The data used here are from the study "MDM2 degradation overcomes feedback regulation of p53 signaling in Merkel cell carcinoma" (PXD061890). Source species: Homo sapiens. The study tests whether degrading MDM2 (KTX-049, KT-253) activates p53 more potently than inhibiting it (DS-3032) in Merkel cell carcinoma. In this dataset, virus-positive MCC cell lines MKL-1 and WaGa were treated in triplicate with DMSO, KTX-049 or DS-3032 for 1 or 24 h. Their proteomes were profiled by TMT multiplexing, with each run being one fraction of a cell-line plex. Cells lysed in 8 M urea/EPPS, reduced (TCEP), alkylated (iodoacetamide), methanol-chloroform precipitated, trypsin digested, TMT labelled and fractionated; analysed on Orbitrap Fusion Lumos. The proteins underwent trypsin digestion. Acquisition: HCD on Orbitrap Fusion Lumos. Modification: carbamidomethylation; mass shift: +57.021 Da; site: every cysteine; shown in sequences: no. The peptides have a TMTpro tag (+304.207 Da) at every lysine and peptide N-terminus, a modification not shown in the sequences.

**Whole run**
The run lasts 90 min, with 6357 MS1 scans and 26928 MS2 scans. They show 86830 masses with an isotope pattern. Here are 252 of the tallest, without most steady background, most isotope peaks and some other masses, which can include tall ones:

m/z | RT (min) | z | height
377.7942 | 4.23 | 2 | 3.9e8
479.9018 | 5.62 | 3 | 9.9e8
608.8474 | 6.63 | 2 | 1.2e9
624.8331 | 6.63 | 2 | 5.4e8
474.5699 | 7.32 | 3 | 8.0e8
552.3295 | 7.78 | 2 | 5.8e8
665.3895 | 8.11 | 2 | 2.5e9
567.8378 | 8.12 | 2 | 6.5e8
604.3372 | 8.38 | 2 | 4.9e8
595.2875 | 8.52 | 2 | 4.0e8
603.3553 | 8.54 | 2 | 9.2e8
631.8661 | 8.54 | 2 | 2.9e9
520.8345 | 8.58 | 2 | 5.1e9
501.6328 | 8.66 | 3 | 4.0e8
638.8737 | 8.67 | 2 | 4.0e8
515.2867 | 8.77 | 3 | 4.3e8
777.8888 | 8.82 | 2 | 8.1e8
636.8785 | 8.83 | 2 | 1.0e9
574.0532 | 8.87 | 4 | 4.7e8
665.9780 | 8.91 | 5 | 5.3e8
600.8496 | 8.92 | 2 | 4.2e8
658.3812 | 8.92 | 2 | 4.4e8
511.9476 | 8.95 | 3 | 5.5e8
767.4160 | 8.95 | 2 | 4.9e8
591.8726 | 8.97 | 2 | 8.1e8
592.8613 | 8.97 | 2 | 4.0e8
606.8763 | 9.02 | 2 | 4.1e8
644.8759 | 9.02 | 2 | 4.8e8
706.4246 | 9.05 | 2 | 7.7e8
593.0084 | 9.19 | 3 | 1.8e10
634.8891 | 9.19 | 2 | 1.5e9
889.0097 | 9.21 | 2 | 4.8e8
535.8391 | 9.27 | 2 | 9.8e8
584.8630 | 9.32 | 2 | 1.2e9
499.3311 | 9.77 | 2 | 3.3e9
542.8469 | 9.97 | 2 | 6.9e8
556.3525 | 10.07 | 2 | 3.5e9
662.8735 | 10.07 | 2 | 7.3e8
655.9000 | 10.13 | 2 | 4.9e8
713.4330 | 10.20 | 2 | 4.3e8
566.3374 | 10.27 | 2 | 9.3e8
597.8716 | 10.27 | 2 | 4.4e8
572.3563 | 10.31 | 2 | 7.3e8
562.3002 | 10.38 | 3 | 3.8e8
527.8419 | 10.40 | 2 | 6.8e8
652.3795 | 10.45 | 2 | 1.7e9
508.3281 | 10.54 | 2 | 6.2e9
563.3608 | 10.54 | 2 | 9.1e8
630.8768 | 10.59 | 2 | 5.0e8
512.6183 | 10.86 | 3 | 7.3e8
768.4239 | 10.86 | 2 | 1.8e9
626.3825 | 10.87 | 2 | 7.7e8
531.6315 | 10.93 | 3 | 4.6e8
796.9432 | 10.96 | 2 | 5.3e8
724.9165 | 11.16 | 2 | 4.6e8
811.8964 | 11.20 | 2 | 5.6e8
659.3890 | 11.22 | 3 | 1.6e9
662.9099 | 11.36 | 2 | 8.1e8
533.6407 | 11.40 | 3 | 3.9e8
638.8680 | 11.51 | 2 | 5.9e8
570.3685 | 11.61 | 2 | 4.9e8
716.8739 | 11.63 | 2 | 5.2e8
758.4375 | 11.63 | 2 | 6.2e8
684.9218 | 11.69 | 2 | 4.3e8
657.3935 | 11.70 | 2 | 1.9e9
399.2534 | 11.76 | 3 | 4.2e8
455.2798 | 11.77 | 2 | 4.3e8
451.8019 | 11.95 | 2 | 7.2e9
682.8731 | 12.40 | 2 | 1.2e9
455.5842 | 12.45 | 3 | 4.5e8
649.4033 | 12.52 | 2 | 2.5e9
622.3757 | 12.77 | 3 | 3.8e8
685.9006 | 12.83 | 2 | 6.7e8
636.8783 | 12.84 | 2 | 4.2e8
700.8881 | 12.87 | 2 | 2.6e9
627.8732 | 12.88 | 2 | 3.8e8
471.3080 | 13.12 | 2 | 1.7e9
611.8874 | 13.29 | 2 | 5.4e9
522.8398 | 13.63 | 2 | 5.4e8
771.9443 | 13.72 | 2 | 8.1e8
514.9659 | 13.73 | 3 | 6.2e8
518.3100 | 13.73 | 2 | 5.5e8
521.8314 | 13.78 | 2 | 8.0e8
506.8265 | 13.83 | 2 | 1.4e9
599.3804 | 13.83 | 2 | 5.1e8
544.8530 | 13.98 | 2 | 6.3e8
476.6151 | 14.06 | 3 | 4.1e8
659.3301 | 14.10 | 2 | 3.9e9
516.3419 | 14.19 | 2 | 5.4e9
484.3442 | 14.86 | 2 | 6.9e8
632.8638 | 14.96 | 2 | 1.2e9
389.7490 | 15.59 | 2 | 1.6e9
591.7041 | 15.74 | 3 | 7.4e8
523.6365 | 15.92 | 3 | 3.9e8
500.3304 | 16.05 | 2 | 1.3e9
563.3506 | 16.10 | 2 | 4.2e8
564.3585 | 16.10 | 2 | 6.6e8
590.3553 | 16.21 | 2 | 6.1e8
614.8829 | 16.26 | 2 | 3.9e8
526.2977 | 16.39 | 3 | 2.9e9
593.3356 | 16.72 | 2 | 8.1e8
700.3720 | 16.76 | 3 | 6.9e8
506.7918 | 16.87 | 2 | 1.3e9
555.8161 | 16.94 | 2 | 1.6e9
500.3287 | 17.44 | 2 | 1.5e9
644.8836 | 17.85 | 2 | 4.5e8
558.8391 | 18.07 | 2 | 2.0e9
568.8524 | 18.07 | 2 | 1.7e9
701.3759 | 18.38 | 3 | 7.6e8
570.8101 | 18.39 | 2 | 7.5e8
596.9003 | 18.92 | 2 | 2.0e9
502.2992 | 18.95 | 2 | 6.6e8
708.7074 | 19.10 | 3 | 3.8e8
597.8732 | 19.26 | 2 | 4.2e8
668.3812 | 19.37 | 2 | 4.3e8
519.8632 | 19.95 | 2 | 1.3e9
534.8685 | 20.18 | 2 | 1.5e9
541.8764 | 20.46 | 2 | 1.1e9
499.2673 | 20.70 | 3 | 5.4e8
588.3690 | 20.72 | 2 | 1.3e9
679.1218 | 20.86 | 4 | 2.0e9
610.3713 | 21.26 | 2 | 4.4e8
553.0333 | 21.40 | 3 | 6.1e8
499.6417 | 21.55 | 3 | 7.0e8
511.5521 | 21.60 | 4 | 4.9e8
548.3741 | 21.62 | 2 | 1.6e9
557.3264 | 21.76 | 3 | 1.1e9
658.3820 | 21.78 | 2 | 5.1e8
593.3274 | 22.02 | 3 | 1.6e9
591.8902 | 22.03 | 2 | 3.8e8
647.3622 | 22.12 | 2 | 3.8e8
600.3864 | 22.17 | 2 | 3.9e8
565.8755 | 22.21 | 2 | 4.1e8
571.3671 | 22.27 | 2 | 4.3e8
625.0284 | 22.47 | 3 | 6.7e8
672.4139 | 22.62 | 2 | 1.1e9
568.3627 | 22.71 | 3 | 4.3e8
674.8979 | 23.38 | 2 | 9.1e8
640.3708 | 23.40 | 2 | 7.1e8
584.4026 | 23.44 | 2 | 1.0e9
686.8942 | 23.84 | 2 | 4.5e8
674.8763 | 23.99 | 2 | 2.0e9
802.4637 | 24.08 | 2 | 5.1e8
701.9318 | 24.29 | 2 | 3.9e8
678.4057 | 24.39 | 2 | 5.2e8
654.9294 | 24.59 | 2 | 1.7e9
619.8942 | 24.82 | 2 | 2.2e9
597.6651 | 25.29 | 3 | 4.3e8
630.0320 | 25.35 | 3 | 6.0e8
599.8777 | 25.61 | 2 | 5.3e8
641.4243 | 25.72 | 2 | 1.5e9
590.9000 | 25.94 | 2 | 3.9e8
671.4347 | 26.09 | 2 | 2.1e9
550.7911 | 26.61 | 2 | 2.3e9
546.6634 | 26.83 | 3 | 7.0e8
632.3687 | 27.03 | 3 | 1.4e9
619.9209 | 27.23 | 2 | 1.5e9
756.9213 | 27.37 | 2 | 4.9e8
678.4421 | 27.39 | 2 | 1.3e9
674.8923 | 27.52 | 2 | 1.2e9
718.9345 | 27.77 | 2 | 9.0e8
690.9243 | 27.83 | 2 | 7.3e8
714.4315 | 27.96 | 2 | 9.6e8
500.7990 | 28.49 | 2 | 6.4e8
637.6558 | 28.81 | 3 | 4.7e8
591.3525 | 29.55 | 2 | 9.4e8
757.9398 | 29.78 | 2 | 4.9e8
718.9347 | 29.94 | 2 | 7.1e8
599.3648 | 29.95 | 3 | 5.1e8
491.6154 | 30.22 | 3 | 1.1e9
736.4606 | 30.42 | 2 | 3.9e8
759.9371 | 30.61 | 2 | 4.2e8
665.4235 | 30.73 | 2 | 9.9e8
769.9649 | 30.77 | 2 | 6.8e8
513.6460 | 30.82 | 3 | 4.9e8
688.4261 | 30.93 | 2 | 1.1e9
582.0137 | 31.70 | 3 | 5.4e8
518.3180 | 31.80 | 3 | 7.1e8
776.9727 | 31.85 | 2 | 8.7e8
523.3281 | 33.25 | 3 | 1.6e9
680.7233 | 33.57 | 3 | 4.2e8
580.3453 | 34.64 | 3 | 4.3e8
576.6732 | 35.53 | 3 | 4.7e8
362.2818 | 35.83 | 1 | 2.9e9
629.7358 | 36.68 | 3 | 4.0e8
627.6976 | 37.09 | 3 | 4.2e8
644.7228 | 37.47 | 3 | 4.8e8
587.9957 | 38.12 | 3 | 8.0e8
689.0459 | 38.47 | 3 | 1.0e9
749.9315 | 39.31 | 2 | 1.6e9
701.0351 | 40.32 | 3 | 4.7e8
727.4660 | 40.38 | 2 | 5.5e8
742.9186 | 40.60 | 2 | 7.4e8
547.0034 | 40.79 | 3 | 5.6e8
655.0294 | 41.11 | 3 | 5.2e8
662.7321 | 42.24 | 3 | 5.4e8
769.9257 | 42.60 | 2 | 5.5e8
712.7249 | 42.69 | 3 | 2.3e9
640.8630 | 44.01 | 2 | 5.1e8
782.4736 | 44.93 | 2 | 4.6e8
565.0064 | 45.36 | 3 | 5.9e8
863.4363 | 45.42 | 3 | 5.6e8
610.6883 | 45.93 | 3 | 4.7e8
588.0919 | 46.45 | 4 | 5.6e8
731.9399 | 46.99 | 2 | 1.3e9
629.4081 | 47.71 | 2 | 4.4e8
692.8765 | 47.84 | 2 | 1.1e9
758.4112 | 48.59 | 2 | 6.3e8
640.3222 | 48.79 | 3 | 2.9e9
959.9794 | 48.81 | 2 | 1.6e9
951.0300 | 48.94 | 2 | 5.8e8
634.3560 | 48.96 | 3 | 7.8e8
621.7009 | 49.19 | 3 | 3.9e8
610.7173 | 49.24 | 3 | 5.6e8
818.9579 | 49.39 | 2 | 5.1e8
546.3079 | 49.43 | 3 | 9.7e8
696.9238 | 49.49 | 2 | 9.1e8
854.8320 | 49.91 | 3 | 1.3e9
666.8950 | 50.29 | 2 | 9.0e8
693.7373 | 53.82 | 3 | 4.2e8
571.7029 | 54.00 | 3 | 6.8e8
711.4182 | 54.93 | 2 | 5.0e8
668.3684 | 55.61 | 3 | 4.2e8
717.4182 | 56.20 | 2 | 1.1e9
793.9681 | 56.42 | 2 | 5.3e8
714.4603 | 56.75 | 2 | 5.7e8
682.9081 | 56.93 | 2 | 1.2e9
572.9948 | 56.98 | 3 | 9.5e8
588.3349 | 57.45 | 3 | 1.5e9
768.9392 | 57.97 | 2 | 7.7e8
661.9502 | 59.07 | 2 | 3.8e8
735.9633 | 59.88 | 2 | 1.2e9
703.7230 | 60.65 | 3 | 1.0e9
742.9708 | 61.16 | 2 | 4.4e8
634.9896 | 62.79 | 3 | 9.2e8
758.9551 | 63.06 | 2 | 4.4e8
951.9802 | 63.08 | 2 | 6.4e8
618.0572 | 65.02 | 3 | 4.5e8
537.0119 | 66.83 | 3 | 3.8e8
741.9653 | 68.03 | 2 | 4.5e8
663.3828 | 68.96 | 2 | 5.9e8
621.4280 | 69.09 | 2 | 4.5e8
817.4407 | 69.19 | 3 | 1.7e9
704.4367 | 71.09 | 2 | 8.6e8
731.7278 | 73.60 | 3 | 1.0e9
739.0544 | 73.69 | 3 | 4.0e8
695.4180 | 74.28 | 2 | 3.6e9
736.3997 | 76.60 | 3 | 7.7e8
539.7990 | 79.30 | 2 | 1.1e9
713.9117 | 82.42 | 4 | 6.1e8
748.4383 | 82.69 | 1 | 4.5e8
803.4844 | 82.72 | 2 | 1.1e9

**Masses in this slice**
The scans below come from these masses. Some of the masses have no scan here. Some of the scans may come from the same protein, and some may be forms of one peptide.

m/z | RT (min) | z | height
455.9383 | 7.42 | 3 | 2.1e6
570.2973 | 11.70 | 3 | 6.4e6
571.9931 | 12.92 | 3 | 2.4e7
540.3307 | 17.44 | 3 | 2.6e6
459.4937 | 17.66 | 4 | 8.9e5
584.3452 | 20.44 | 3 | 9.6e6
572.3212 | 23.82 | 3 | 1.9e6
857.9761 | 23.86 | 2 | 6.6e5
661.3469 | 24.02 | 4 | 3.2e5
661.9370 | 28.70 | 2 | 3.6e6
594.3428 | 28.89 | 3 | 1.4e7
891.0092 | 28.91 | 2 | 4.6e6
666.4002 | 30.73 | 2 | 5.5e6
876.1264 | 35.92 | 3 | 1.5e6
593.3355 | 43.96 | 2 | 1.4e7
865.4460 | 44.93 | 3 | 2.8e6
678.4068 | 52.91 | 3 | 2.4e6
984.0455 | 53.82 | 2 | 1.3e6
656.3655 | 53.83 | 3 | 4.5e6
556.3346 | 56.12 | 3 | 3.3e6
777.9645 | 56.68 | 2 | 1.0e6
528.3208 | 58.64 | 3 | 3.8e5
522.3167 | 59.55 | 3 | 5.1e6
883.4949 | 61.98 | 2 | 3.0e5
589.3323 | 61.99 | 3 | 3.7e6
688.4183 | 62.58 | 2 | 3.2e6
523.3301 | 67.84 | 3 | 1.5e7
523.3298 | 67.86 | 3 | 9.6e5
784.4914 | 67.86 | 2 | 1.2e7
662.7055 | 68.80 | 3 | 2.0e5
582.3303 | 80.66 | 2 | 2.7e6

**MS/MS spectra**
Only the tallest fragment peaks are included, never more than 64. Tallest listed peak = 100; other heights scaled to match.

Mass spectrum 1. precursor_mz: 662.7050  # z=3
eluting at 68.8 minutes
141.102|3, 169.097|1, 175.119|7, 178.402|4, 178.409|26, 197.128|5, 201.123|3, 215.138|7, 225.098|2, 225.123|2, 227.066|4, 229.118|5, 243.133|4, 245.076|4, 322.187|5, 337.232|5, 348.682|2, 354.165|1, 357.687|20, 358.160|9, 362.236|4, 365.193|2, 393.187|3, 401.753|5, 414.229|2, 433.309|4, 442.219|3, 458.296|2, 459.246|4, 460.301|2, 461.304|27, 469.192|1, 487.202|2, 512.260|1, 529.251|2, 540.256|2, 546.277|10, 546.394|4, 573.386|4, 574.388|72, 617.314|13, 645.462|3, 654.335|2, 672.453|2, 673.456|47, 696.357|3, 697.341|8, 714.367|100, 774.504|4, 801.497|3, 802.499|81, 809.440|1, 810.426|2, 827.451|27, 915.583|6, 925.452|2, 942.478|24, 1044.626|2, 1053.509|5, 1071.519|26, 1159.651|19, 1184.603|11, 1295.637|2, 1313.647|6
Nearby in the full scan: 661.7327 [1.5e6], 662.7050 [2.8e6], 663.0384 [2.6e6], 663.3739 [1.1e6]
Peaks accounted for: 141.10 = PA-CO internal, 169.10 = PA internal, 175.12 = y1, 201.12 = VE-CO internal, 215.14 = EI-CO internal, 225.10 = SH internal, 225.12 = EI-H2O internal, 227.07 = ED-H2O internal, 229.12 = VE internal, 243.13 = EI internal, 245.08 = ED internal, 322.19 = y2, 348.68 = y6-H2O++, 357.69 = y6++, 358.16 = IED internal, 362.24 = b1, 393.19 = PASH internal, 414.23 = y7++, 433.31 = a2, 442.22 = y3-NH3, 459.25 = y3, 461.30 = b2, 487.20 = EIED internal, 529.25 = y4-NH3, 540.26 = PASHF internal, 546.28 = y4, 546.39 = a3, 574.39 = b3, 617.31 = y5, 645.46 = a4, 673.46 = b4, 696.36 = y6-H2O, 697.34 = y6-NH3, 714.37 = y6, 774.50 = a5, 802.50 = b5, 809.44 = y7-H2O, 810.43 = y7-NH3, 827.45 = y7, 915.58 = b6, 925.45 = y8-NH3, 942.48 = y8, 1044.63 = b7, 1053.51 = y9-H2O, 1071.52 = y9, 1159.65 = b8, 1184.60 = y10, 1295.64 = y11-H2O, 1313.65 = y11
Putative peptide: GVLVEIEDLPASHFR
Reliability: 0.99
Next best: nothing close
Source protein: Ras GTPase-activating-like protein IQGAP3 (IQGAP3, Q86VI3)

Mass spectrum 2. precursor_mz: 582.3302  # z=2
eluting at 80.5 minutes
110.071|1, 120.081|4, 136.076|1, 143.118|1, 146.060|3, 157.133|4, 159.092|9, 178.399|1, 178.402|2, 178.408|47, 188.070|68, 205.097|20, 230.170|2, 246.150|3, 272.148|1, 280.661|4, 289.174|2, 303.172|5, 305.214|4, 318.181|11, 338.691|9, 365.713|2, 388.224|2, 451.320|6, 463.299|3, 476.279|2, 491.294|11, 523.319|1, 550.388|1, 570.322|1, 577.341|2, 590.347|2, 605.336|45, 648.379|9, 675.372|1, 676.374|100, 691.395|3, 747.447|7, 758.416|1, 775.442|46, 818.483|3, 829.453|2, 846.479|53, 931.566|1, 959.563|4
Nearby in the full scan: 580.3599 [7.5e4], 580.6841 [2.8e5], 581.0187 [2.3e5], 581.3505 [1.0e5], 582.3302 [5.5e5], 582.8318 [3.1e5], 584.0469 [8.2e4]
Peaks accounted for: 159.09 = immonium W, 205.10 = y1, 305.21 = cleaved tag, 318.18 = y2, 463.30 = a1, 491.29 = b1, 577.34 = a2, 605.34 = b2, 648.38 = a3, 676.37 = b3, 747.45 = a4, 758.42 = b4-NH3, 775.44 = b4, 818.48 = a5, 829.45 = b5-NH3, 846.48 = b5, 931.57 = a6, 959.56 = b6
Putative peptide: WNAVALW
Reliability: 0.99
Next best: nothing close
Source protein: E3 ubiquitin-protein ligase RBX1 (RBX1, P62877)

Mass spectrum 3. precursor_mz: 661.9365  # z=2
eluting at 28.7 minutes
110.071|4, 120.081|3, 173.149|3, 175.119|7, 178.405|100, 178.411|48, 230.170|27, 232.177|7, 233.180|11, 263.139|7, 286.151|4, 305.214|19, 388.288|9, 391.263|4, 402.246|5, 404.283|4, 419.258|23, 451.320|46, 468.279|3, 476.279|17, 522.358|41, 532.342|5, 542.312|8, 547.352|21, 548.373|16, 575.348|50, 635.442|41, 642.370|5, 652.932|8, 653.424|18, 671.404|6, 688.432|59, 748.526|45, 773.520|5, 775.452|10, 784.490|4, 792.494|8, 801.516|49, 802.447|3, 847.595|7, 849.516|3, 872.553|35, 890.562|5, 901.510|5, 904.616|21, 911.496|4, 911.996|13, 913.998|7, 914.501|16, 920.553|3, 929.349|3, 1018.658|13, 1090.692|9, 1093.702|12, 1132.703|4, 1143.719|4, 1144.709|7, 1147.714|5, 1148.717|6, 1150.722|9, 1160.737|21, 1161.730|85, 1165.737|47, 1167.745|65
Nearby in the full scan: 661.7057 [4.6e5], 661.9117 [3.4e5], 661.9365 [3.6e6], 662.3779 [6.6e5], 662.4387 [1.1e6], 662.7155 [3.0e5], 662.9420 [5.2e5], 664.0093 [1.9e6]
Peaks accounted for: 305.21 = cleaved tag, 391.26 = a1, 419.26 = b1, 451.32 = y1, 476.28 = b2, 522.36 = y2, 547.35 = a3, 575.35 = b3, 635.44 = y3, 652.93 = prec-H2O++, 653.42 = prec-NH3++, 671.40 = b4-NH3, 688.43 = b4, 748.53 = y4, 773.52 = a5, 784.49 = b5-NH3, 801.52 = b5, 847.60 = y5, 872.55 = b6, 904.62 = y6
Putative peptide: NGVLLAK
Reliability: 0.99
Next best: nothing close
Source protein: Ras GTPase-activating-like protein IQGAP3 (IQGAP3, Q86VI3)
Likely interfering peptide: VAGPPFK, 2+, precursor 662.42. Ions: 532.34 = b3, 792.49 = y4, 849.52 = y5, 920.55 = y6

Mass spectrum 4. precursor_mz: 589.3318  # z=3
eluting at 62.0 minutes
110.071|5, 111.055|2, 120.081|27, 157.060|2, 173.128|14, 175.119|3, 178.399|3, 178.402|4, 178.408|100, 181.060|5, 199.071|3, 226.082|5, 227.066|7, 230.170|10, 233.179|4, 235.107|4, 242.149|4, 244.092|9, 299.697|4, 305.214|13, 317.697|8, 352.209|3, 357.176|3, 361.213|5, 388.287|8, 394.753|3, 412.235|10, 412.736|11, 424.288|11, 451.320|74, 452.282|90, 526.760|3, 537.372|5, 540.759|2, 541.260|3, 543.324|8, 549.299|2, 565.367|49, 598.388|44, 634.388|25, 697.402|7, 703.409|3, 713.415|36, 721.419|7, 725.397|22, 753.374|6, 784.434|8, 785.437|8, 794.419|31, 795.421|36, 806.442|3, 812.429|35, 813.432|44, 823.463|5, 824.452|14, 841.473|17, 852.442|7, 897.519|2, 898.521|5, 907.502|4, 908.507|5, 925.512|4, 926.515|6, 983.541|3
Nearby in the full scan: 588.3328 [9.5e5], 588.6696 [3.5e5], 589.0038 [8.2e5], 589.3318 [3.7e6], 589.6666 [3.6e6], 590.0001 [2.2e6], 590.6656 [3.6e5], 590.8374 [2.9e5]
Peaks accounted for: 120.08 = immonium F, 242.15 = IQ internal, 244.09 = QD internal, 299.70 = y2++, 305.21 = cleaved tag, 357.18 = IQD internal, 412.24 = y4-H2O++, 424.29 = a1, 451.32 = y1, 452.28 = b1, 537.37 = a2, 565.37 = b2, 598.39 = y2, 697.40 = a3, 713.42 = y3, 725.40 = b3, 784.43 = a4, 785.44 = a4 isotope, 794.42 = b4-H2O, 812.43 = b4, 823.46 = y4-H2O, 824.45 = y4-NH3, 841.47 = y4, 897.52 = a5, 907.50 = b5-H2O, 925.51 = b5
Putative peptide: FICSIQDFK
Reliability: 0.99
Next best: nothing close
Source protein: Arginine-glutamic acid dipeptide repeats protein (RERE, Q9P2R6)

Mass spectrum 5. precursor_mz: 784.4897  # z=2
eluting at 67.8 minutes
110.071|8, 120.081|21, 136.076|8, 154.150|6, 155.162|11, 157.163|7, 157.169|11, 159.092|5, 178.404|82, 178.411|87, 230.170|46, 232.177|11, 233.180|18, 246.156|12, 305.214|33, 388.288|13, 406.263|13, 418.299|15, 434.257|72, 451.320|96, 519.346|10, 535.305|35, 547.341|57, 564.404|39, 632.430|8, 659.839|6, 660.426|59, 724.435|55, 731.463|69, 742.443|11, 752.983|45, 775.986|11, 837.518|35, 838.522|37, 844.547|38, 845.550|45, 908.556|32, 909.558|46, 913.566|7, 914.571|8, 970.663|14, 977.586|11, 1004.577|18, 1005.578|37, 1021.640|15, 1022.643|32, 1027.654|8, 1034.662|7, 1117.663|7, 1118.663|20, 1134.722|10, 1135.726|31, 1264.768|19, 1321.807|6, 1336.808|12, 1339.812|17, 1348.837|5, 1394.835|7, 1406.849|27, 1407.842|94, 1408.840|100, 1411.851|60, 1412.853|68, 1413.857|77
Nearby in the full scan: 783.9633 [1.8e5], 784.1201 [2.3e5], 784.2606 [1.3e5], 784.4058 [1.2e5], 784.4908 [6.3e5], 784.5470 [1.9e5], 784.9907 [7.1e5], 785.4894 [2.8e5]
Peaks accounted for: 305.21 = cleaved tag, 406.26 = a1, 434.26 = b1, 451.32 = y1, 519.35 = a2, 547.34 = b2, 564.40 = y2, 632.43 = a3, 660.43 = b3, 724.44 = y3, 731.46 = b4, 837.52 = y4, 838.52 = y4 isotope, 844.55 = b5, 908.56 = y5, 1004.58 = b6, 1021.64 = y6, 1117.66 = b7, 1134.72 = y7
Putative peptide: ELLALCLK
Reliability: 0.99
Next best: nothing close
Source protein: 60S ribosomal export protein NMD3 (NMD3, Q96D46)

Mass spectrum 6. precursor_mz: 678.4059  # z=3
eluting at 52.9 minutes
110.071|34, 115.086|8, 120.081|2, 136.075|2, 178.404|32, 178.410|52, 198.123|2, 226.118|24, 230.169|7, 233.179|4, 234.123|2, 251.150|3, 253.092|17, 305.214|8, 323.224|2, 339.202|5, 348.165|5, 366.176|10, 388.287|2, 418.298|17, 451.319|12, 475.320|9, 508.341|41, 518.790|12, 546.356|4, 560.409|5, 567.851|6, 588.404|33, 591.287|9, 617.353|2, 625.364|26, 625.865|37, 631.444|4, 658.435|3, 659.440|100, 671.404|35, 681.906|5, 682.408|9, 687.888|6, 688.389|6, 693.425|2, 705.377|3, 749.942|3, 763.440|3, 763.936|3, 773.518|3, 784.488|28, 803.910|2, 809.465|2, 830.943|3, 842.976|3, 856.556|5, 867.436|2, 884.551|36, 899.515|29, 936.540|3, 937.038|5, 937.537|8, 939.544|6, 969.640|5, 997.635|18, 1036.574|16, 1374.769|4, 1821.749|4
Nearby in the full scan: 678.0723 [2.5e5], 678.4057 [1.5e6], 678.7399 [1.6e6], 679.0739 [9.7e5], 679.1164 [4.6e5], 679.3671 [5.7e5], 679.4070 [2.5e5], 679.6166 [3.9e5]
Peaks accounted for: 110.07 = immonium H, 136.08 = immonium Y, 198.12 = PQ-CO internal, 226.12 = PQ internal, 251.15 = IH internal, 253.09 = HD internal, 305.21 = cleaved tag, 339.20 = PQI internal, 366.18 = IHD internal, 418.30 = b1, 451.32 = y1, 475.32 = b2, 508.34 = y2, 518.79 = y6++, 560.41 = a3, 567.85 = b8++, 588.40 = b3, 591.29 = PQIHD internal, 625.36 = b9++, 625.87 = b9++ isotope, 631.44 = a4, 659.44 = b4, 671.40 = y3, 681.91 = b10++, 687.89 = y9++, 688.39 = y9++ isotope, 763.44 = b11++, 763.94 = b11++ isotope, 784.49 = y4, 856.56 = a6, 884.55 = b6, 899.52 = y5, 969.64 = a7, 997.64 = b7, 1036.57 = y6, 1374.77 = y9
Putative peptide: LGLAPQIHDLYGK
Reliability: 0.99
Next best: nothing close
Source protein: Ras GTPase-activating-like protein IQGAP3 (IQGAP3, Q86VI3)

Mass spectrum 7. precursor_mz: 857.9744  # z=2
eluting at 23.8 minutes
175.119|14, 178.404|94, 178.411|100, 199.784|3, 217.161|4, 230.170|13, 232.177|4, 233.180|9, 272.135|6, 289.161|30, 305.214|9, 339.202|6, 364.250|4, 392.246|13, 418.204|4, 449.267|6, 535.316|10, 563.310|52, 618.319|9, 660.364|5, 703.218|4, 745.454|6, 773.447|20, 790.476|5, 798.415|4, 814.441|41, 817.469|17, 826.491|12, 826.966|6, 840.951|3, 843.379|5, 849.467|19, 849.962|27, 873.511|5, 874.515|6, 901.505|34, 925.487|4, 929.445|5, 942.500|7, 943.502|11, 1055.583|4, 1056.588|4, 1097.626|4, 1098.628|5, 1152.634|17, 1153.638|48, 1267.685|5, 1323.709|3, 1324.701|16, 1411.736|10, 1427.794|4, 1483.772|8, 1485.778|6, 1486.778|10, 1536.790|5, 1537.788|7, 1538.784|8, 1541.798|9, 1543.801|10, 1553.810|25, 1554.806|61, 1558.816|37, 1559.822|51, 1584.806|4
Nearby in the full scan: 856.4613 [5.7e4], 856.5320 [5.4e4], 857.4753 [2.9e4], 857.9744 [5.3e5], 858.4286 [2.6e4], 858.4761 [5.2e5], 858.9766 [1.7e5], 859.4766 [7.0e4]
Peaks accounted for: 175.12 = y1, 272.14 = y2-NH3, 289.16 = y2, 305.21 = cleaved tag, 339.20 = PLQ internal, 364.25 = a1, 392.25 = b1, 418.20 = y3, 449.27 = b2, 535.32 = a3, 563.31 = b3, 618.32 = y5, 660.36 = b4, 745.45 = a5, 773.45 = b5, 814.44 = y7, 849.47 = prec-NH3++, 849.96 = prec-NH3++ isotope, 873.51 = a6, 901.51 = b6, 942.50 = y8, 1055.58 = y9, 1056.59 = y9 isotope, 1097.63 = b8, 1098.63 = b8 isotope, 1152.63 = y10, 1323.71 = y12
Putative peptide: SGNPLQPVSIENR
Reliability: 0.99
Next best: nothing close
Source protein: Protein TASOR 2 (TASOR2, Q5VWN6)

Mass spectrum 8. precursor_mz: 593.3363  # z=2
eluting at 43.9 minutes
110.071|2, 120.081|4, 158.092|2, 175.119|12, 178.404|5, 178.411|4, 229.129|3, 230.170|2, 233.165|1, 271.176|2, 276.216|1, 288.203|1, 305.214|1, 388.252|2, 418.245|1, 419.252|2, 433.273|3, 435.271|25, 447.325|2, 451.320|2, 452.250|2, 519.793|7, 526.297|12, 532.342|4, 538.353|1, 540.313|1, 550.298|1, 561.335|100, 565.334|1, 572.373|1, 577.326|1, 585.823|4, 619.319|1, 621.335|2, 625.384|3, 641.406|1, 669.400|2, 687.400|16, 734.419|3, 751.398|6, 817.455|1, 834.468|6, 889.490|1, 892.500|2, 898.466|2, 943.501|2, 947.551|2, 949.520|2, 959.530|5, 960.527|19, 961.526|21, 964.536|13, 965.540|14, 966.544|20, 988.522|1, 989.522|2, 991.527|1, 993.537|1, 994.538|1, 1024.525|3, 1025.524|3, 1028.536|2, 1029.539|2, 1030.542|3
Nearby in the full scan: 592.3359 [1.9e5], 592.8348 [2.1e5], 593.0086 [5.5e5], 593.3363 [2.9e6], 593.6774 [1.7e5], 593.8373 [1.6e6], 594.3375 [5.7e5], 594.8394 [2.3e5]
Peaks accounted for: 120.08 = immonium F, 158.09 = y1-NH3, 175.12 = y1, 271.18 = y2-NH3, 288.20 = y2, 305.21 = cleaved tag, 418.25 = y3-NH3, 435.27 = y3, 452.25 = b1, 550.30 = y4, 561.34 = prec-CH4SO++, 565.33 = b2, 572.37 = b3-CH4SO, 621.34 = y5, 687.40 = b4-CH4SO, 734.42 = y6, 751.40 = b4, 834.47 = b5-CH4SO, 898.47 = b5, 947.55 = b6-CH4SO, 993.54 = b6-H2O, 994.54 = b6-H2O isotope
Putative peptide: M[Oxidation]IADFLR
Reliability: 0.50
Next best: M[Oxidation]LADFLR, probability 0.50
Leucine and isoleucine cannot be told apart here.
Source protein: Olfactory receptor 4K3 (OR4K3, Q96R72) (or a close relative)

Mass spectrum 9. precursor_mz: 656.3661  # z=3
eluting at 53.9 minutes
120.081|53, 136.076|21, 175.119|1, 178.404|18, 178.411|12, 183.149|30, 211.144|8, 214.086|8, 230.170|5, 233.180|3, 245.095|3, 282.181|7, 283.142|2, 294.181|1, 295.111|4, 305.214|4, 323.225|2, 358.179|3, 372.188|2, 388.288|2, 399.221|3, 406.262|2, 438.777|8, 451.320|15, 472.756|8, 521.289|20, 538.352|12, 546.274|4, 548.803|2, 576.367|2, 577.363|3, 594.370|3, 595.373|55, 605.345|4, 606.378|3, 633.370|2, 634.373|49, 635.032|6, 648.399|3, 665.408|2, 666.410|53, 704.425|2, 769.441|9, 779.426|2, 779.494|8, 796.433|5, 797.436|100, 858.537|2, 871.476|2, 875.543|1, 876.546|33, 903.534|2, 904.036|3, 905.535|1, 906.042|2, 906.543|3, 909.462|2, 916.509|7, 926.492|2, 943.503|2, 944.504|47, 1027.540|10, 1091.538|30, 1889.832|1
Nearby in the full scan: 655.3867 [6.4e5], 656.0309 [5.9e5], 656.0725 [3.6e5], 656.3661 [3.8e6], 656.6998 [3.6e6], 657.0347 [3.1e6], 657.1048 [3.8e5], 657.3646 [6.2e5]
Peaks accounted for: 120.08 = immonium F, 136.08 = immonium Y, 183.15 = PL-CO internal, 211.14 = PL internal, 245.10 = M[Oxidation]P internal, 282.18 = PLA internal, 295.11 = FM[Oxidation] internal, 305.21 = cleaved tag, 358.18 = M[Oxidation]PL internal, 406.26 = b1, 438.78 = y6++, 451.32 = y1, 521.29 = b2, 538.35 = y2, 577.36 = y3-H2O, 595.37 = y3, 606.38 = a3, 634.37 = b3, 635.03 = prec-CH4SO+++, 648.40 = y4-H2O, 666.41 = y4, 769.44 = a4, 779.43 = b4-H2O, 779.49 = y5, 797.44 = b4, 858.54 = y6-H2O, 876.55 = y6, 916.51 = a5, 926.49 = b5-H2O, 944.50 = b5, 1027.54 = b6-CH4SO, 1091.54 = b6
Putative peptide: TDLYFM[Oxidation]PLAGSK
Reliability: 0.99
Next best: nothing close
Source protein: Arginine-glutamic acid dipeptide repeats protein (RERE, Q9P2R6)

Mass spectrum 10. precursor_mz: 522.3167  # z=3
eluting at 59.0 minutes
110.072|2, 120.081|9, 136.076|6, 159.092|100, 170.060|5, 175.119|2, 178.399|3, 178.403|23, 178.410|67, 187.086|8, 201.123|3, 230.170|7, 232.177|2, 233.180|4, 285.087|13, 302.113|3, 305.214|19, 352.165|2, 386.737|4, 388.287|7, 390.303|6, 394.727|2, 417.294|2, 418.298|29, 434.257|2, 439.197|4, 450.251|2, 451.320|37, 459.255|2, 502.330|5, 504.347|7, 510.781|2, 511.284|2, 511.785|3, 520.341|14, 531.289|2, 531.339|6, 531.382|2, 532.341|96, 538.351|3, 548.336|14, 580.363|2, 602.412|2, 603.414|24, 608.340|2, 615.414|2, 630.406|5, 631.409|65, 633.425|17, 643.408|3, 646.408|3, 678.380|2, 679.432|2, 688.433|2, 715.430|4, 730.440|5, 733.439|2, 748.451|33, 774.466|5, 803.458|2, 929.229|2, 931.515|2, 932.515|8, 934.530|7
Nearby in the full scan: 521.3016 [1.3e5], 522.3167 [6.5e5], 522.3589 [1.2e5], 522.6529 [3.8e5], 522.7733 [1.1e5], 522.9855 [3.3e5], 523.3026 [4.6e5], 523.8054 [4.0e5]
Peaks accounted for: 159.09 = immonium W, 302.11 = WD internal, 305.21 = cleaved tag, 390.30 = a1, 418.30 = b1, 451.32 = y1, 459.26 = y5-NH3++, 502.33 = y2-H2O, 504.35 = a2, 520.34 = y2, 532.34 = b2, 603.41 = a3, 615.41 = y3-H2O, 631.41 = b3, 633.43 = y3, 730.44 = y4-H2O, 748.45 = y4, 932.52 = b5, 934.53 = y5
Putative peptide: LNVWDLS[Dehydrated]K
Reliability: 0.90
Next best: nothing close
Source protein: Histone-binding protein RBBP7 (RBBP7, Q16576) (or a close relative)

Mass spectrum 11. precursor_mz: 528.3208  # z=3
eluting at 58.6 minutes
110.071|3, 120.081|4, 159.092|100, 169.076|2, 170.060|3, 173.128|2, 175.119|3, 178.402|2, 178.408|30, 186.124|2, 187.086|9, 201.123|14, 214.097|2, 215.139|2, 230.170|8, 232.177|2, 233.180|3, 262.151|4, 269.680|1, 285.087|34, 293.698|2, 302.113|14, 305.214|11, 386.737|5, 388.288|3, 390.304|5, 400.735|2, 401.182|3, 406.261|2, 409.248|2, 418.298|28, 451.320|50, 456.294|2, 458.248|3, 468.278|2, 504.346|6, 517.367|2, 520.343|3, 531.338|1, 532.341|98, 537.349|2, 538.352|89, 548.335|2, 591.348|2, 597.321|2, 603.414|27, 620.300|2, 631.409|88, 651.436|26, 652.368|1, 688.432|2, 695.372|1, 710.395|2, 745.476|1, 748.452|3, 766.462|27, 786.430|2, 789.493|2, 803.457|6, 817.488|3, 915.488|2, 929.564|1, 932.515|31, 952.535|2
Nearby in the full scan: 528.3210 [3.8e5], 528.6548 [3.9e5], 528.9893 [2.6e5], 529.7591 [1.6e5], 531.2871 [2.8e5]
Against scan 10, the neutral mass is about 18.01 Da heavier. Recurring here: scan 10's b1, b2, b3, b5 and y1. Moved by the same mass: that scan's y2 to 538.35, y3 to 651.44, y4 to 766.46, y5 to 952.54.
Peaks accounted for: 159.09 = immonium W, 173.13 = LS-CO internal, 201.12 = LS internal, 269.68 = y2++, 302.11 = WD internal, 305.21 = cleaved tag, 390.30 = a1, 401.18 = VWD internal, 418.30 = b1, 451.32 = y1, 504.35 = a2, 520.34 = y2-H2O, 532.34 = b2, 538.35 = y2, 603.41 = a3, 631.41 = b3, 651.44 = y3, 748.45 = y4-H2O, 766.46 = y4, 789.49 = a4, 817.49 = b4, 915.49 = b5-NH3, 932.52 = b5, 952.54 = y5
Putative peptide: LNVWDLSK
Reliability: 0.99
Next best: nothing close
Source protein: Histone-binding protein RBBP7 (RBBP7, Q16576) (or a close relative)

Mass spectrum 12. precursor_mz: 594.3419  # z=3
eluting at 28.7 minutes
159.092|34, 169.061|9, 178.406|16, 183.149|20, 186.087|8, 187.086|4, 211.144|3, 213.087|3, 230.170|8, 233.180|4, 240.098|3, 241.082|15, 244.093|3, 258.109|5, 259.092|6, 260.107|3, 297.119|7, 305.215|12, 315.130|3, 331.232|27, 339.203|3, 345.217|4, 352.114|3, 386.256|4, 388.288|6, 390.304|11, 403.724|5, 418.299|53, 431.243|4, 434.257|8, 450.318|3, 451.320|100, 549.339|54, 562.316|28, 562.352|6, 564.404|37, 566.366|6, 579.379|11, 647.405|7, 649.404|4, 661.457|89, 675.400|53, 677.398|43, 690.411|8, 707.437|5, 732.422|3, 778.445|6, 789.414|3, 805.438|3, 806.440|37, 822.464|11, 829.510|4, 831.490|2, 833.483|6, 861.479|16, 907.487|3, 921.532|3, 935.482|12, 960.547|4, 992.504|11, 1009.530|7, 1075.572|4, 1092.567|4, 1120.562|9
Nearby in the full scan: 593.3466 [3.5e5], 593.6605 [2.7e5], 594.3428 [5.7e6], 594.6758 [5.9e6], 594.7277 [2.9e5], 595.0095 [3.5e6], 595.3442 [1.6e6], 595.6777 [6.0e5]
Peaks accounted for: 183.15 = PL-CO internal, 186.09 = GQ internal, 211.14 = PL internal, 240.10 = QE-H2O internal, 241.08 = EE-H2O internal, 258.11 = QE internal, 259.09 = EE internal, 260.11 = MQ internal, 297.12 = EGQ-H2O internal, 305.22 = cleaved tag, 315.13 = EGQ internal, 331.23 = y3++, 339.20 = QPL internal, 390.30 = a1, 418.30 = b1, 451.32 = y1, 549.34 = b2, 564.40 = y2, 649.40 = a3, 661.46 = y3, 677.40 = b3, 778.45 = a4, 789.41 = b4-NH3, 806.44 = b4, 829.51 = y5-NH3, 907.49 = a5, 935.48 = b5, 992.50 = b6, 1092.57 = a7, 1120.56 = b7
Putative peptide: IMQEEGQPLK
Reliability: 0.99
Next best: nothing close
Source protein: PAT complex subunit CCDC47 (CCDC47, Q96A33)

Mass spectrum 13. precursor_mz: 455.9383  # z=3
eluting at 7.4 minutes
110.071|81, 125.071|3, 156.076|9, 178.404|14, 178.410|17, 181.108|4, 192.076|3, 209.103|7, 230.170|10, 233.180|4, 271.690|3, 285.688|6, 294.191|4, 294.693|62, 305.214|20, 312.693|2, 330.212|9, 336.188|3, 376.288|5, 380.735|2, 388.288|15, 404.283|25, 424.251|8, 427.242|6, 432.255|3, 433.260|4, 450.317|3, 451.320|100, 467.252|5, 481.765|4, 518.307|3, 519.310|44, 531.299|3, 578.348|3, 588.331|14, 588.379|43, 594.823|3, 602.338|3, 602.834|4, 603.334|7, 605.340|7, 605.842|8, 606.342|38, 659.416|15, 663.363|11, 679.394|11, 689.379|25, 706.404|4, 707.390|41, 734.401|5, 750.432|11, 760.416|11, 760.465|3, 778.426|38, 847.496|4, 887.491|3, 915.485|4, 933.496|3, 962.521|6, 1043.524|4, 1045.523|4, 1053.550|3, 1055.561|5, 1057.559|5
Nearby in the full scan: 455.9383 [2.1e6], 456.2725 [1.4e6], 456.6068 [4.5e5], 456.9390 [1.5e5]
Peaks accounted for: 110.07 = immonium H, 181.11 = AH-CO internal, 209.10 = AH internal, 294.69 = y2++, 305.21 = cleaved tag, 330.21 = y3++, 376.29 = a1, 380.74 = y4++, 404.28 = b1, 424.25 = y5++, 451.32 = y1, 481.77 = y6++, 519.31 = b2, 578.35 = a3, 588.33 = b3-H2O, 588.38 = y2, 606.34 = b3, 659.42 = y3, 679.39 = a4, 689.38 = b4-H2O, 707.39 = b4, 750.43 = a5, 760.42 = b5-H2O, 760.47 = y4, 778.43 = b5, 847.50 = y5, 887.49 = a6, 915.49 = b6, 962.52 = y6
Putative peptide: VDSTAHK
Reliability: 0.99
Next best: nothing close
Source protein: Protein TASOR 2 (TASOR2, Q5VWN6)

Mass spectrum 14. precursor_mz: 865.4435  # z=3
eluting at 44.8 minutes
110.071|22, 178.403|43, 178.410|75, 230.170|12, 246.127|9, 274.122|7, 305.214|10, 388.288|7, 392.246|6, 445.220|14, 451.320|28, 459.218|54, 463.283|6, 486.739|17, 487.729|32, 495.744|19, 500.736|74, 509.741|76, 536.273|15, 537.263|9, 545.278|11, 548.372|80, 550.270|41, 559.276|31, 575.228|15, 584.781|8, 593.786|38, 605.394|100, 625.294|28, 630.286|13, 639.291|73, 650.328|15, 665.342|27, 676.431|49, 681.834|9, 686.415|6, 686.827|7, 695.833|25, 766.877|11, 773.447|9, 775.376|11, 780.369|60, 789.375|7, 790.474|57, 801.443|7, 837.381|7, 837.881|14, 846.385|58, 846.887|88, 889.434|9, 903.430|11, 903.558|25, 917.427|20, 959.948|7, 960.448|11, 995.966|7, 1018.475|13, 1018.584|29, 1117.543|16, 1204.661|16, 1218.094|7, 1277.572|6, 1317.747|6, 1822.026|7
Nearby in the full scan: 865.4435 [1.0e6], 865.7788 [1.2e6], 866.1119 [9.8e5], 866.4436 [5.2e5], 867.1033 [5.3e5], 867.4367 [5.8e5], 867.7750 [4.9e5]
Peaks accounted for: 110.07 = immonium H, 246.13 = CL-CO internal, 274.12 = CL internal, 305.21 = cleaved tag, 392.25 = b1, 451.32 = y1, 459.22 = b6++, 463.28 = b2, 500.74 = b7-H2O++, 509.74 = b7++, 548.37 = y2, 550.27 = b8-H2O++, 559.28 = b8++, 575.23 = CLWD internal, 605.39 = y3, 630.29 = b9-H2O++, 639.29 = b9++, 665.34 = b4, 676.43 = y4, 686.83 = b10-H2O++, 695.83 = b10++, 773.45 = y5-NH3, 780.37 = b5, 790.47 = y5, 837.38 = b12-H2O++, 846.39 = b12++, 846.89 = b12++ isotope, 889.43 = a6, 903.56 = y6, 917.43 = b6, 959.95 = b14++, 960.45 = b14++ isotope, 1018.48 = b7, 1018.58 = y7, 1117.54 = b8, 1204.66 = y8, 1277.57 = b9, 1317.75 = y9
Putative peptide: SASDDHTVCLWDINAGPK
Reliability: 0.99
Next best: nothing close
Source protein: Histone-binding protein RBBP7 (RBBP7, Q16576)

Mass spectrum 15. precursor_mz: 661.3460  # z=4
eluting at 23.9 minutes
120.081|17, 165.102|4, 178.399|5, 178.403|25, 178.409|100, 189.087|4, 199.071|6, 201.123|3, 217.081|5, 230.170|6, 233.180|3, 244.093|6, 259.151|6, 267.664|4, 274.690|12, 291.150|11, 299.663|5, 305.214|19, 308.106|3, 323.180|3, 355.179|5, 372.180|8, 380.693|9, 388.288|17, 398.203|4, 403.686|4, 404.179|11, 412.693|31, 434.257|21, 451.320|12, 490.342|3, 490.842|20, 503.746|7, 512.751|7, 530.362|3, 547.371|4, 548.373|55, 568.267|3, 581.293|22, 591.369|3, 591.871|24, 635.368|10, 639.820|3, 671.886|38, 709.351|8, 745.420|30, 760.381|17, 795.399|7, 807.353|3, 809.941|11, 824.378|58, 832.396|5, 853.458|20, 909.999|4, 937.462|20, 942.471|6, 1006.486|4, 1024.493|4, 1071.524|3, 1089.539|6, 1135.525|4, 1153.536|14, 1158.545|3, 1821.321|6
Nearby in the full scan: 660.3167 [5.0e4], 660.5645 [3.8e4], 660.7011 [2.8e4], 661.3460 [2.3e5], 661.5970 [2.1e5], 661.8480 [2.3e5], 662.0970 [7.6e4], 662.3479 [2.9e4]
Peaks accounted for: 120.08 = immonium F, 189.09 = SE-CO internal, 199.07 = SE-H2O internal, 201.12 = LS internal, 217.08 = SE internal, 244.09 = QD internal, 274.69 = y2++, 305.21 = cleaved tag, 308.11 = FC internal, 434.26 = b1, 451.32 = y1, 490.84 = y3++, 530.36 = y2-H2O, 548.37 = y2, 581.29 = b2, 591.87 = y5++, 635.37 = SDK internal, 671.89 = y6++, 709.35 = b3, 745.42 = y7++, 760.38 = b4-CH4SO, 795.40 = CSDK internal, 807.35 = b4-NH3, 809.94 = y8++, 824.38 = b4, 853.46 = y9++, 910.00 = y10++, 937.46 = b5, 1006.49 = b6-H2O, 1024.49 = b6, 1089.54 = b7-CH4SO, 1135.53 = b7-H2O, 1153.54 = b7
Putative peptide: EM[Oxidation]QDLSEFCSDKPK
Reliability: 0.99
Next best: nothing close
Source protein: PAT complex subunit CCDC47 (CCDC47, Q96A33)

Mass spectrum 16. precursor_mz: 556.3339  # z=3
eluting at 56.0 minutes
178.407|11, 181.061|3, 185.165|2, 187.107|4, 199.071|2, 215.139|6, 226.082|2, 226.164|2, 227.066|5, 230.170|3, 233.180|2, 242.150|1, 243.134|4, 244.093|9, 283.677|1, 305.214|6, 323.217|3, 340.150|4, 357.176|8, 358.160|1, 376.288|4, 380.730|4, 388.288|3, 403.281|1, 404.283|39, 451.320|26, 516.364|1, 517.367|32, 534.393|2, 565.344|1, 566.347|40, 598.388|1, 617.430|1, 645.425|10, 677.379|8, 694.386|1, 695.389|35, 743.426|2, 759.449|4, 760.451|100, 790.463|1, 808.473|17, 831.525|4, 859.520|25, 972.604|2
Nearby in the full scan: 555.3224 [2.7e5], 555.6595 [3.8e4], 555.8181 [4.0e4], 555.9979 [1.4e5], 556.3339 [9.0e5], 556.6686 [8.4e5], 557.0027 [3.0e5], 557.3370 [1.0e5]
Peaks accounted for: 215.14 = LE-CO internal, 226.16 = y1++, 242.15 = IQ internal, 243.13 = LE internal, 244.09 = QD internal, 283.68 = y2++, 305.21 = cleaved tag, 340.15 = LED-H2O internal, 357.18 = IQD internal, 358.16 = LED internal, 376.29 = a1, 404.28 = b1, 451.32 = y1, 517.37 = b2, 566.35 = y2, 617.43 = a3, 645.43 = b3, 677.38 = y3-H2O, 695.39 = y3, 743.43 = b4-NH3, 760.45 = b4, 790.46 = y4-H2O, 808.47 = y4, 831.53 = a5, 859.52 = b5, 972.60 = b6
Putative peptide: VIQDVLEDK
Reliability: 0.99
Next best: nothing close
Source protein: Ras GTPase-activating-like protein IQGAP3 (IQGAP3, Q86VI3)

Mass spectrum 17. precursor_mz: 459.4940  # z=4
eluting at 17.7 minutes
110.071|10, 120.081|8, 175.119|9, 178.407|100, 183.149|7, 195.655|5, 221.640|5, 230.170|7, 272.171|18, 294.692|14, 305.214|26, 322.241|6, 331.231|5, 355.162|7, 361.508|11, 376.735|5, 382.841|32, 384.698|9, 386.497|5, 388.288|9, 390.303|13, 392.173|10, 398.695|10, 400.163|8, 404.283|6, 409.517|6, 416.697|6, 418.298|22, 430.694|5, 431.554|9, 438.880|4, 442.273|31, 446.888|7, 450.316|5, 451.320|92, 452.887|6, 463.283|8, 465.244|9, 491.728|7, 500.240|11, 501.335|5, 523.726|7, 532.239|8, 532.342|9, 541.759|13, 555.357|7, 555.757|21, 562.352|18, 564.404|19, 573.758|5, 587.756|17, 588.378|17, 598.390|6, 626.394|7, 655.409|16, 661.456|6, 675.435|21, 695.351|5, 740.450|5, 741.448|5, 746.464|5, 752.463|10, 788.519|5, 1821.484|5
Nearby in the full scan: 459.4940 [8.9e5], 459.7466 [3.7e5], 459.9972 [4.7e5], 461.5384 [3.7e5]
Peaks accounted for: 305.21 = cleaved tag, 331.23 = y3++, 390.30 = a1, 418.30 = b1, 451.32 = y1, 501.34 = b2-CH4SO, 564.40 = y2, 661.46 = y3
Putative peptide: IM[Oxidation]QEEGQPLK + a calcium ion in place of two protons (+37.947 Da) (site open)
Reliability: 0.40
Next best: nothing close
Source protein: PAT complex subunit CCDC47 (CCDC47, Q96A33), if the peptide is right

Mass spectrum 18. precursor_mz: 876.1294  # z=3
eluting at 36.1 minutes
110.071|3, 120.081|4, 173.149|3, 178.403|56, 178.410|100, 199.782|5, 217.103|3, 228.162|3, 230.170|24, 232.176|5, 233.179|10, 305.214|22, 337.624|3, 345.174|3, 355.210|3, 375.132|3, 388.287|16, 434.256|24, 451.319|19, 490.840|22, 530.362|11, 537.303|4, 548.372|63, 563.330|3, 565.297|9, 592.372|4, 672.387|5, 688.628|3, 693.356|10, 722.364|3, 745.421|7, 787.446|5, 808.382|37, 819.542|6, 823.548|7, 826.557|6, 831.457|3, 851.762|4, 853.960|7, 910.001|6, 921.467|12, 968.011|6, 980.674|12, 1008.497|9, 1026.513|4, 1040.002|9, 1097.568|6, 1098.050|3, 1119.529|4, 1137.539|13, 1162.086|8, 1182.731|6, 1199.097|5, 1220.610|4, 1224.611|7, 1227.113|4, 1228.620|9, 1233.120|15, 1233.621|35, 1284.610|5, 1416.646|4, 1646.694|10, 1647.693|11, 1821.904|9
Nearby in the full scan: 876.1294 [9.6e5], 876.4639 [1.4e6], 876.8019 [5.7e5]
Against scan 15, the neutral mass is about 15.99 Da lighter. Shared peaks include that scan's b1, y1, y2, y3++, y7++ and y10++. Moved by the same mass: that scan's b2 to 565.30, b3 to 693.36, b4 to 808.38, b5 to 921.47, b6 to 1008.50.
Peaks accounted for: 120.08 = immonium F, 305.21 = cleaved tag, 375.13 = MQD internal, 434.26 = b1, 451.32 = y1, 490.84 = y3++, 530.36 = y2-H2O, 537.30 = a2, 548.37 = y2, 565.30 = b2, 693.36 = b3, 745.42 = y7++, 808.38 = b4, 910.00 = y10++, 921.47 = b5, 980.67 = y3, 1008.50 = b6, 1040.00 = b12++, 1119.53 = b7-H2O, 1137.54 = b7, 1182.73 = y5, 1284.61 = b8, 1646.69 = b11, 1647.69 = b11 isotope
Putative peptide: EMQDLSEFCSDKPK
Reliability: 0.99
Next best: nothing close
Source protein: PAT complex subunit CCDC47 (CCDC47, Q96A33)

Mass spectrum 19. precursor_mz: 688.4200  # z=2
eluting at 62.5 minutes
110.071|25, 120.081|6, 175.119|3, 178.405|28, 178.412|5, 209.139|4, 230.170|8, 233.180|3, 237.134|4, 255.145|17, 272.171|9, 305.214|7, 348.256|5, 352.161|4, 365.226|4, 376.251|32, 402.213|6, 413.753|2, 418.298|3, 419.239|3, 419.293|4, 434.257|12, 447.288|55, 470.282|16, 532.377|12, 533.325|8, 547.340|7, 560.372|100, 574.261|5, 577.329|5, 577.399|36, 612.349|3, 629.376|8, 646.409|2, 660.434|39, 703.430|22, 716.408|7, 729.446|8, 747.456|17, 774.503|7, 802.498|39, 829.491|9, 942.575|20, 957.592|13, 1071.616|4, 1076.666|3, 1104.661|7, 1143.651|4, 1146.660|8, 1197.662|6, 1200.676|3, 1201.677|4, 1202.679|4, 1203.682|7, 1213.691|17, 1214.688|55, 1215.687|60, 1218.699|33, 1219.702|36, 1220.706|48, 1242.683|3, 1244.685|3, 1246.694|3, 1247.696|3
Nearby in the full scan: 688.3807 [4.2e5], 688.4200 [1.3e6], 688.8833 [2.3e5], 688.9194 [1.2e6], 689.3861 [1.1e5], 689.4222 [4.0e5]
Peaks accounted for: 120.08 = immonium F, 175.12 = y1, 255.15 = y2-NH3, 272.17 = y2, 305.21 = cleaved tag, 402.21 = y3-NH3, 419.24 = y3, 434.26 = b1, 547.34 = b2, 612.35 = y5-NH3, 629.38 = y5, 716.41 = y6, 729.45 = b4-H2O, 747.46 = b4, 829.49 = y7, 942.58 = y8, 957.59 = b6, 1076.67 = a7, 1104.66 = b7
Putative peptide: EILSPLFPR
Reliability: 0.99
Next best: nothing close
Source protein: Protein TASOR 2 (TASOR2, Q5VWN6)

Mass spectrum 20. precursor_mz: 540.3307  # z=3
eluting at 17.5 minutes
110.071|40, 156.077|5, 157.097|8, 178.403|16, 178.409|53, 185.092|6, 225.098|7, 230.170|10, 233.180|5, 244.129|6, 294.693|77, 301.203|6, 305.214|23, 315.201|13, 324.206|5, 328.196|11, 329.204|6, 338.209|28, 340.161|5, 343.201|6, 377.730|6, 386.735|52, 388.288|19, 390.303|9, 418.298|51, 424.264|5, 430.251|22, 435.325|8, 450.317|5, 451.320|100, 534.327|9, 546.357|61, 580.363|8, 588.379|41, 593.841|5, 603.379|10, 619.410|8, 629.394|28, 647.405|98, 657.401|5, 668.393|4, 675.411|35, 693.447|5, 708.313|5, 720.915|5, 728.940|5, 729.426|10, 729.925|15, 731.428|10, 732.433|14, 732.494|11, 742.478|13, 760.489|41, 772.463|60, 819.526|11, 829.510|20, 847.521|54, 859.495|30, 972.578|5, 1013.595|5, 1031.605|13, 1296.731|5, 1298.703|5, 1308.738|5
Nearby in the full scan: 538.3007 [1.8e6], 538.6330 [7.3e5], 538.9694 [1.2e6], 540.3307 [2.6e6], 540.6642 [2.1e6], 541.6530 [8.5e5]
Peaks accounted for: 110.07 = immonium H, 157.10 = SP-CO internal, 185.09 = SP internal, 225.10 = SH internal, 294.69 = y2++, 305.21 = cleaved tag, 329.20 = y3-H2O++, 338.21 = y3++, 377.73 = y4-H2O++, 386.74 = y4++, 390.30 = a1, 418.30 = b1, 430.25 = y5++, 451.32 = y1, 534.33 = prec-H2O+++, 546.36 = b2, 588.38 = y2, 619.41 = a3, 629.39 = b3-H2O, 647.41 = b3, 657.40 = y3-H2O, 675.41 = y3, 732.49 = a4, 742.48 = b4-H2O, 760.49 = b4, 772.46 = y4, 819.53 = a5, 829.51 = b5-H2O, 847.52 = b5, 859.50 = y5, 972.58 = y6, 1013.60 = b7-H2O, 1031.61 = b7
Putative peptide: LQTLSPSHK
Reliability: 0.99
Next best: nothing close
Source protein: Zinc finger C2HC domain-containing protein 1A (ZC2HC1A, Q96GY0)

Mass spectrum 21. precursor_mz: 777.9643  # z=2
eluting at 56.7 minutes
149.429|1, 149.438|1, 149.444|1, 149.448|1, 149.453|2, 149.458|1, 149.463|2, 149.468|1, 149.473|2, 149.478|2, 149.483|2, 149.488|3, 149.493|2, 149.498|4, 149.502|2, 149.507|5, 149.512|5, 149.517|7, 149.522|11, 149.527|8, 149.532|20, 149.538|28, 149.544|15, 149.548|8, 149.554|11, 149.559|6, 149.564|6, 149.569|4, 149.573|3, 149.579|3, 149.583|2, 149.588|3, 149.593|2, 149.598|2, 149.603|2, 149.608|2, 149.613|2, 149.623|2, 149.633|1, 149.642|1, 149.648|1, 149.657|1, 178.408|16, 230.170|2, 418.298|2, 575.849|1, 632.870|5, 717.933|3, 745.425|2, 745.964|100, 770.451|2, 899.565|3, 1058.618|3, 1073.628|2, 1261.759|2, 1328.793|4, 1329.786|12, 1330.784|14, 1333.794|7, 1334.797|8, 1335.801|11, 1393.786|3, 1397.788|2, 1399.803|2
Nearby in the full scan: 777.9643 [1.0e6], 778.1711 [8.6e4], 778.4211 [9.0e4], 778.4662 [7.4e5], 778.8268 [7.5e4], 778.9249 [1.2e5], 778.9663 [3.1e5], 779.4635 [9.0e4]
Peaks accounted for: none made
Putative peptide: no peptide assigned

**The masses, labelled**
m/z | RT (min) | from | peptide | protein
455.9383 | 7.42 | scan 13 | VDSTAHK | TASOR2
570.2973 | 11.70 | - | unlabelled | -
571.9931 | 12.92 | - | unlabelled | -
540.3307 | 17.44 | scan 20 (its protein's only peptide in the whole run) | LQTLSPSHK | ZC2HC1A (rests on one peptide)
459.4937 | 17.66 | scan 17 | IM[Oxidation]QEEGQPLK + a calcium ion in place of two protons (+37.947 Da) (site open) (only a guess) | CCDC47, if the peptide is right
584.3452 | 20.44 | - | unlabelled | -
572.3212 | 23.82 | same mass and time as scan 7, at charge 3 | SGNPLQPVSIENR | TASOR2
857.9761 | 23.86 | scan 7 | SGNPLQPVSIENR | TASOR2
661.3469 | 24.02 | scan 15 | EM[Oxidation]QDLSEFCSDKPK | CCDC47
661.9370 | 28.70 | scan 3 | NGVLLAK | IQGAP3
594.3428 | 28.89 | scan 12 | IMQEEGQPLK | CCDC47
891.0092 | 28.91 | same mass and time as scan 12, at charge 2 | IMQEEGQPLK | CCDC47
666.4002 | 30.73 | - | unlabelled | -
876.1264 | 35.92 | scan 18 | EMQDLSEFCSDKPK | CCDC47
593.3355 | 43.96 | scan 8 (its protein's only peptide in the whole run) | M[Oxidation]IADFLR (I or L uncertain) | OR4K3 (or a close relative) (rests on one peptide)
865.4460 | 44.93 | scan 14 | SASDDHTVCLWDINAGPK | RBBP7
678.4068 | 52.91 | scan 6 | LGLAPQIHDLYGK | IQGAP3
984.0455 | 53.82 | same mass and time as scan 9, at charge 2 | TDLYFM[Oxidation]PLAGSK | RERE
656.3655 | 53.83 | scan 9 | TDLYFM[Oxidation]PLAGSK | RERE
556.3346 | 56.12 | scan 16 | VIQDVLEDK | IQGAP3
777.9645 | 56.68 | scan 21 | unlabelled | -
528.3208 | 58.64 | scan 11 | LNVWDLSK | RBBP7 (or a close relative)
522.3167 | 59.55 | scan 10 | LNVWDLS[Dehydrated]K | RBBP7 (or a close relative)
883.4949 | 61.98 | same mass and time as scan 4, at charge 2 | FICSIQDFK | RERE
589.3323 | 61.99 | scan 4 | FICSIQDFK | RERE
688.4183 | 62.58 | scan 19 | EILSPLFPR | TASOR2
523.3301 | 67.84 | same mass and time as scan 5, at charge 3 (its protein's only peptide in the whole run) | ELLALCLK | NMD3 (rests on one peptide)
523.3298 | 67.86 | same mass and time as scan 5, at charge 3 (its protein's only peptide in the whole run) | ELLALCLK | NMD3 (rests on one peptide)
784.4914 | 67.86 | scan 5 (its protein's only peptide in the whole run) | ELLALCLK | NMD3 (rests on one peptide)
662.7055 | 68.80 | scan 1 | GVLVEIEDLPASHFR | IQGAP3
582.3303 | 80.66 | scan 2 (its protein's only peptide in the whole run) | WNAVALW | RBX1 (rests on one peptide)

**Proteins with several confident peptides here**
- Scans 1, 3, 6 and 16: 4 peptides of Ras GTPase-activating-like protein IQGAP3 (IQGAP3, Q86VI3). These scans cover residues 64-70, 152-164, 1059-1067 and 1546-1560 of its 1631 residues.
- Scans 4 and 9: 2 peptides of Arginine-glutamic acid dipeptide repeats protein (RERE, Q9P2R6). These scans cover residues 123-131 and 1147-1158 of its 1566 residues.
- Scans 7, 13 and 19: 3 peptides of Protein TASOR 2 (TASOR2, Q5VWN6). These scans cover residues 672-680, 1548-1560 and 2332-2338 of its 2430 residues.
- Scans 10, 11 and 14: 2 peptides of Histone-binding protein RBBP7 (RBBP7, Q16576). These scans cover residues 194-211 and 341-348 of its 425 residues. 1 of the peptides could also come from a close relative.
- Scans 12, 15 and 18: 2 peptides of PAT complex subunit CCDC47 (CCDC47, Q96A33). These scans cover residues 275-288 and 342-351 of its 483 residues. Scan 17 may belong here too.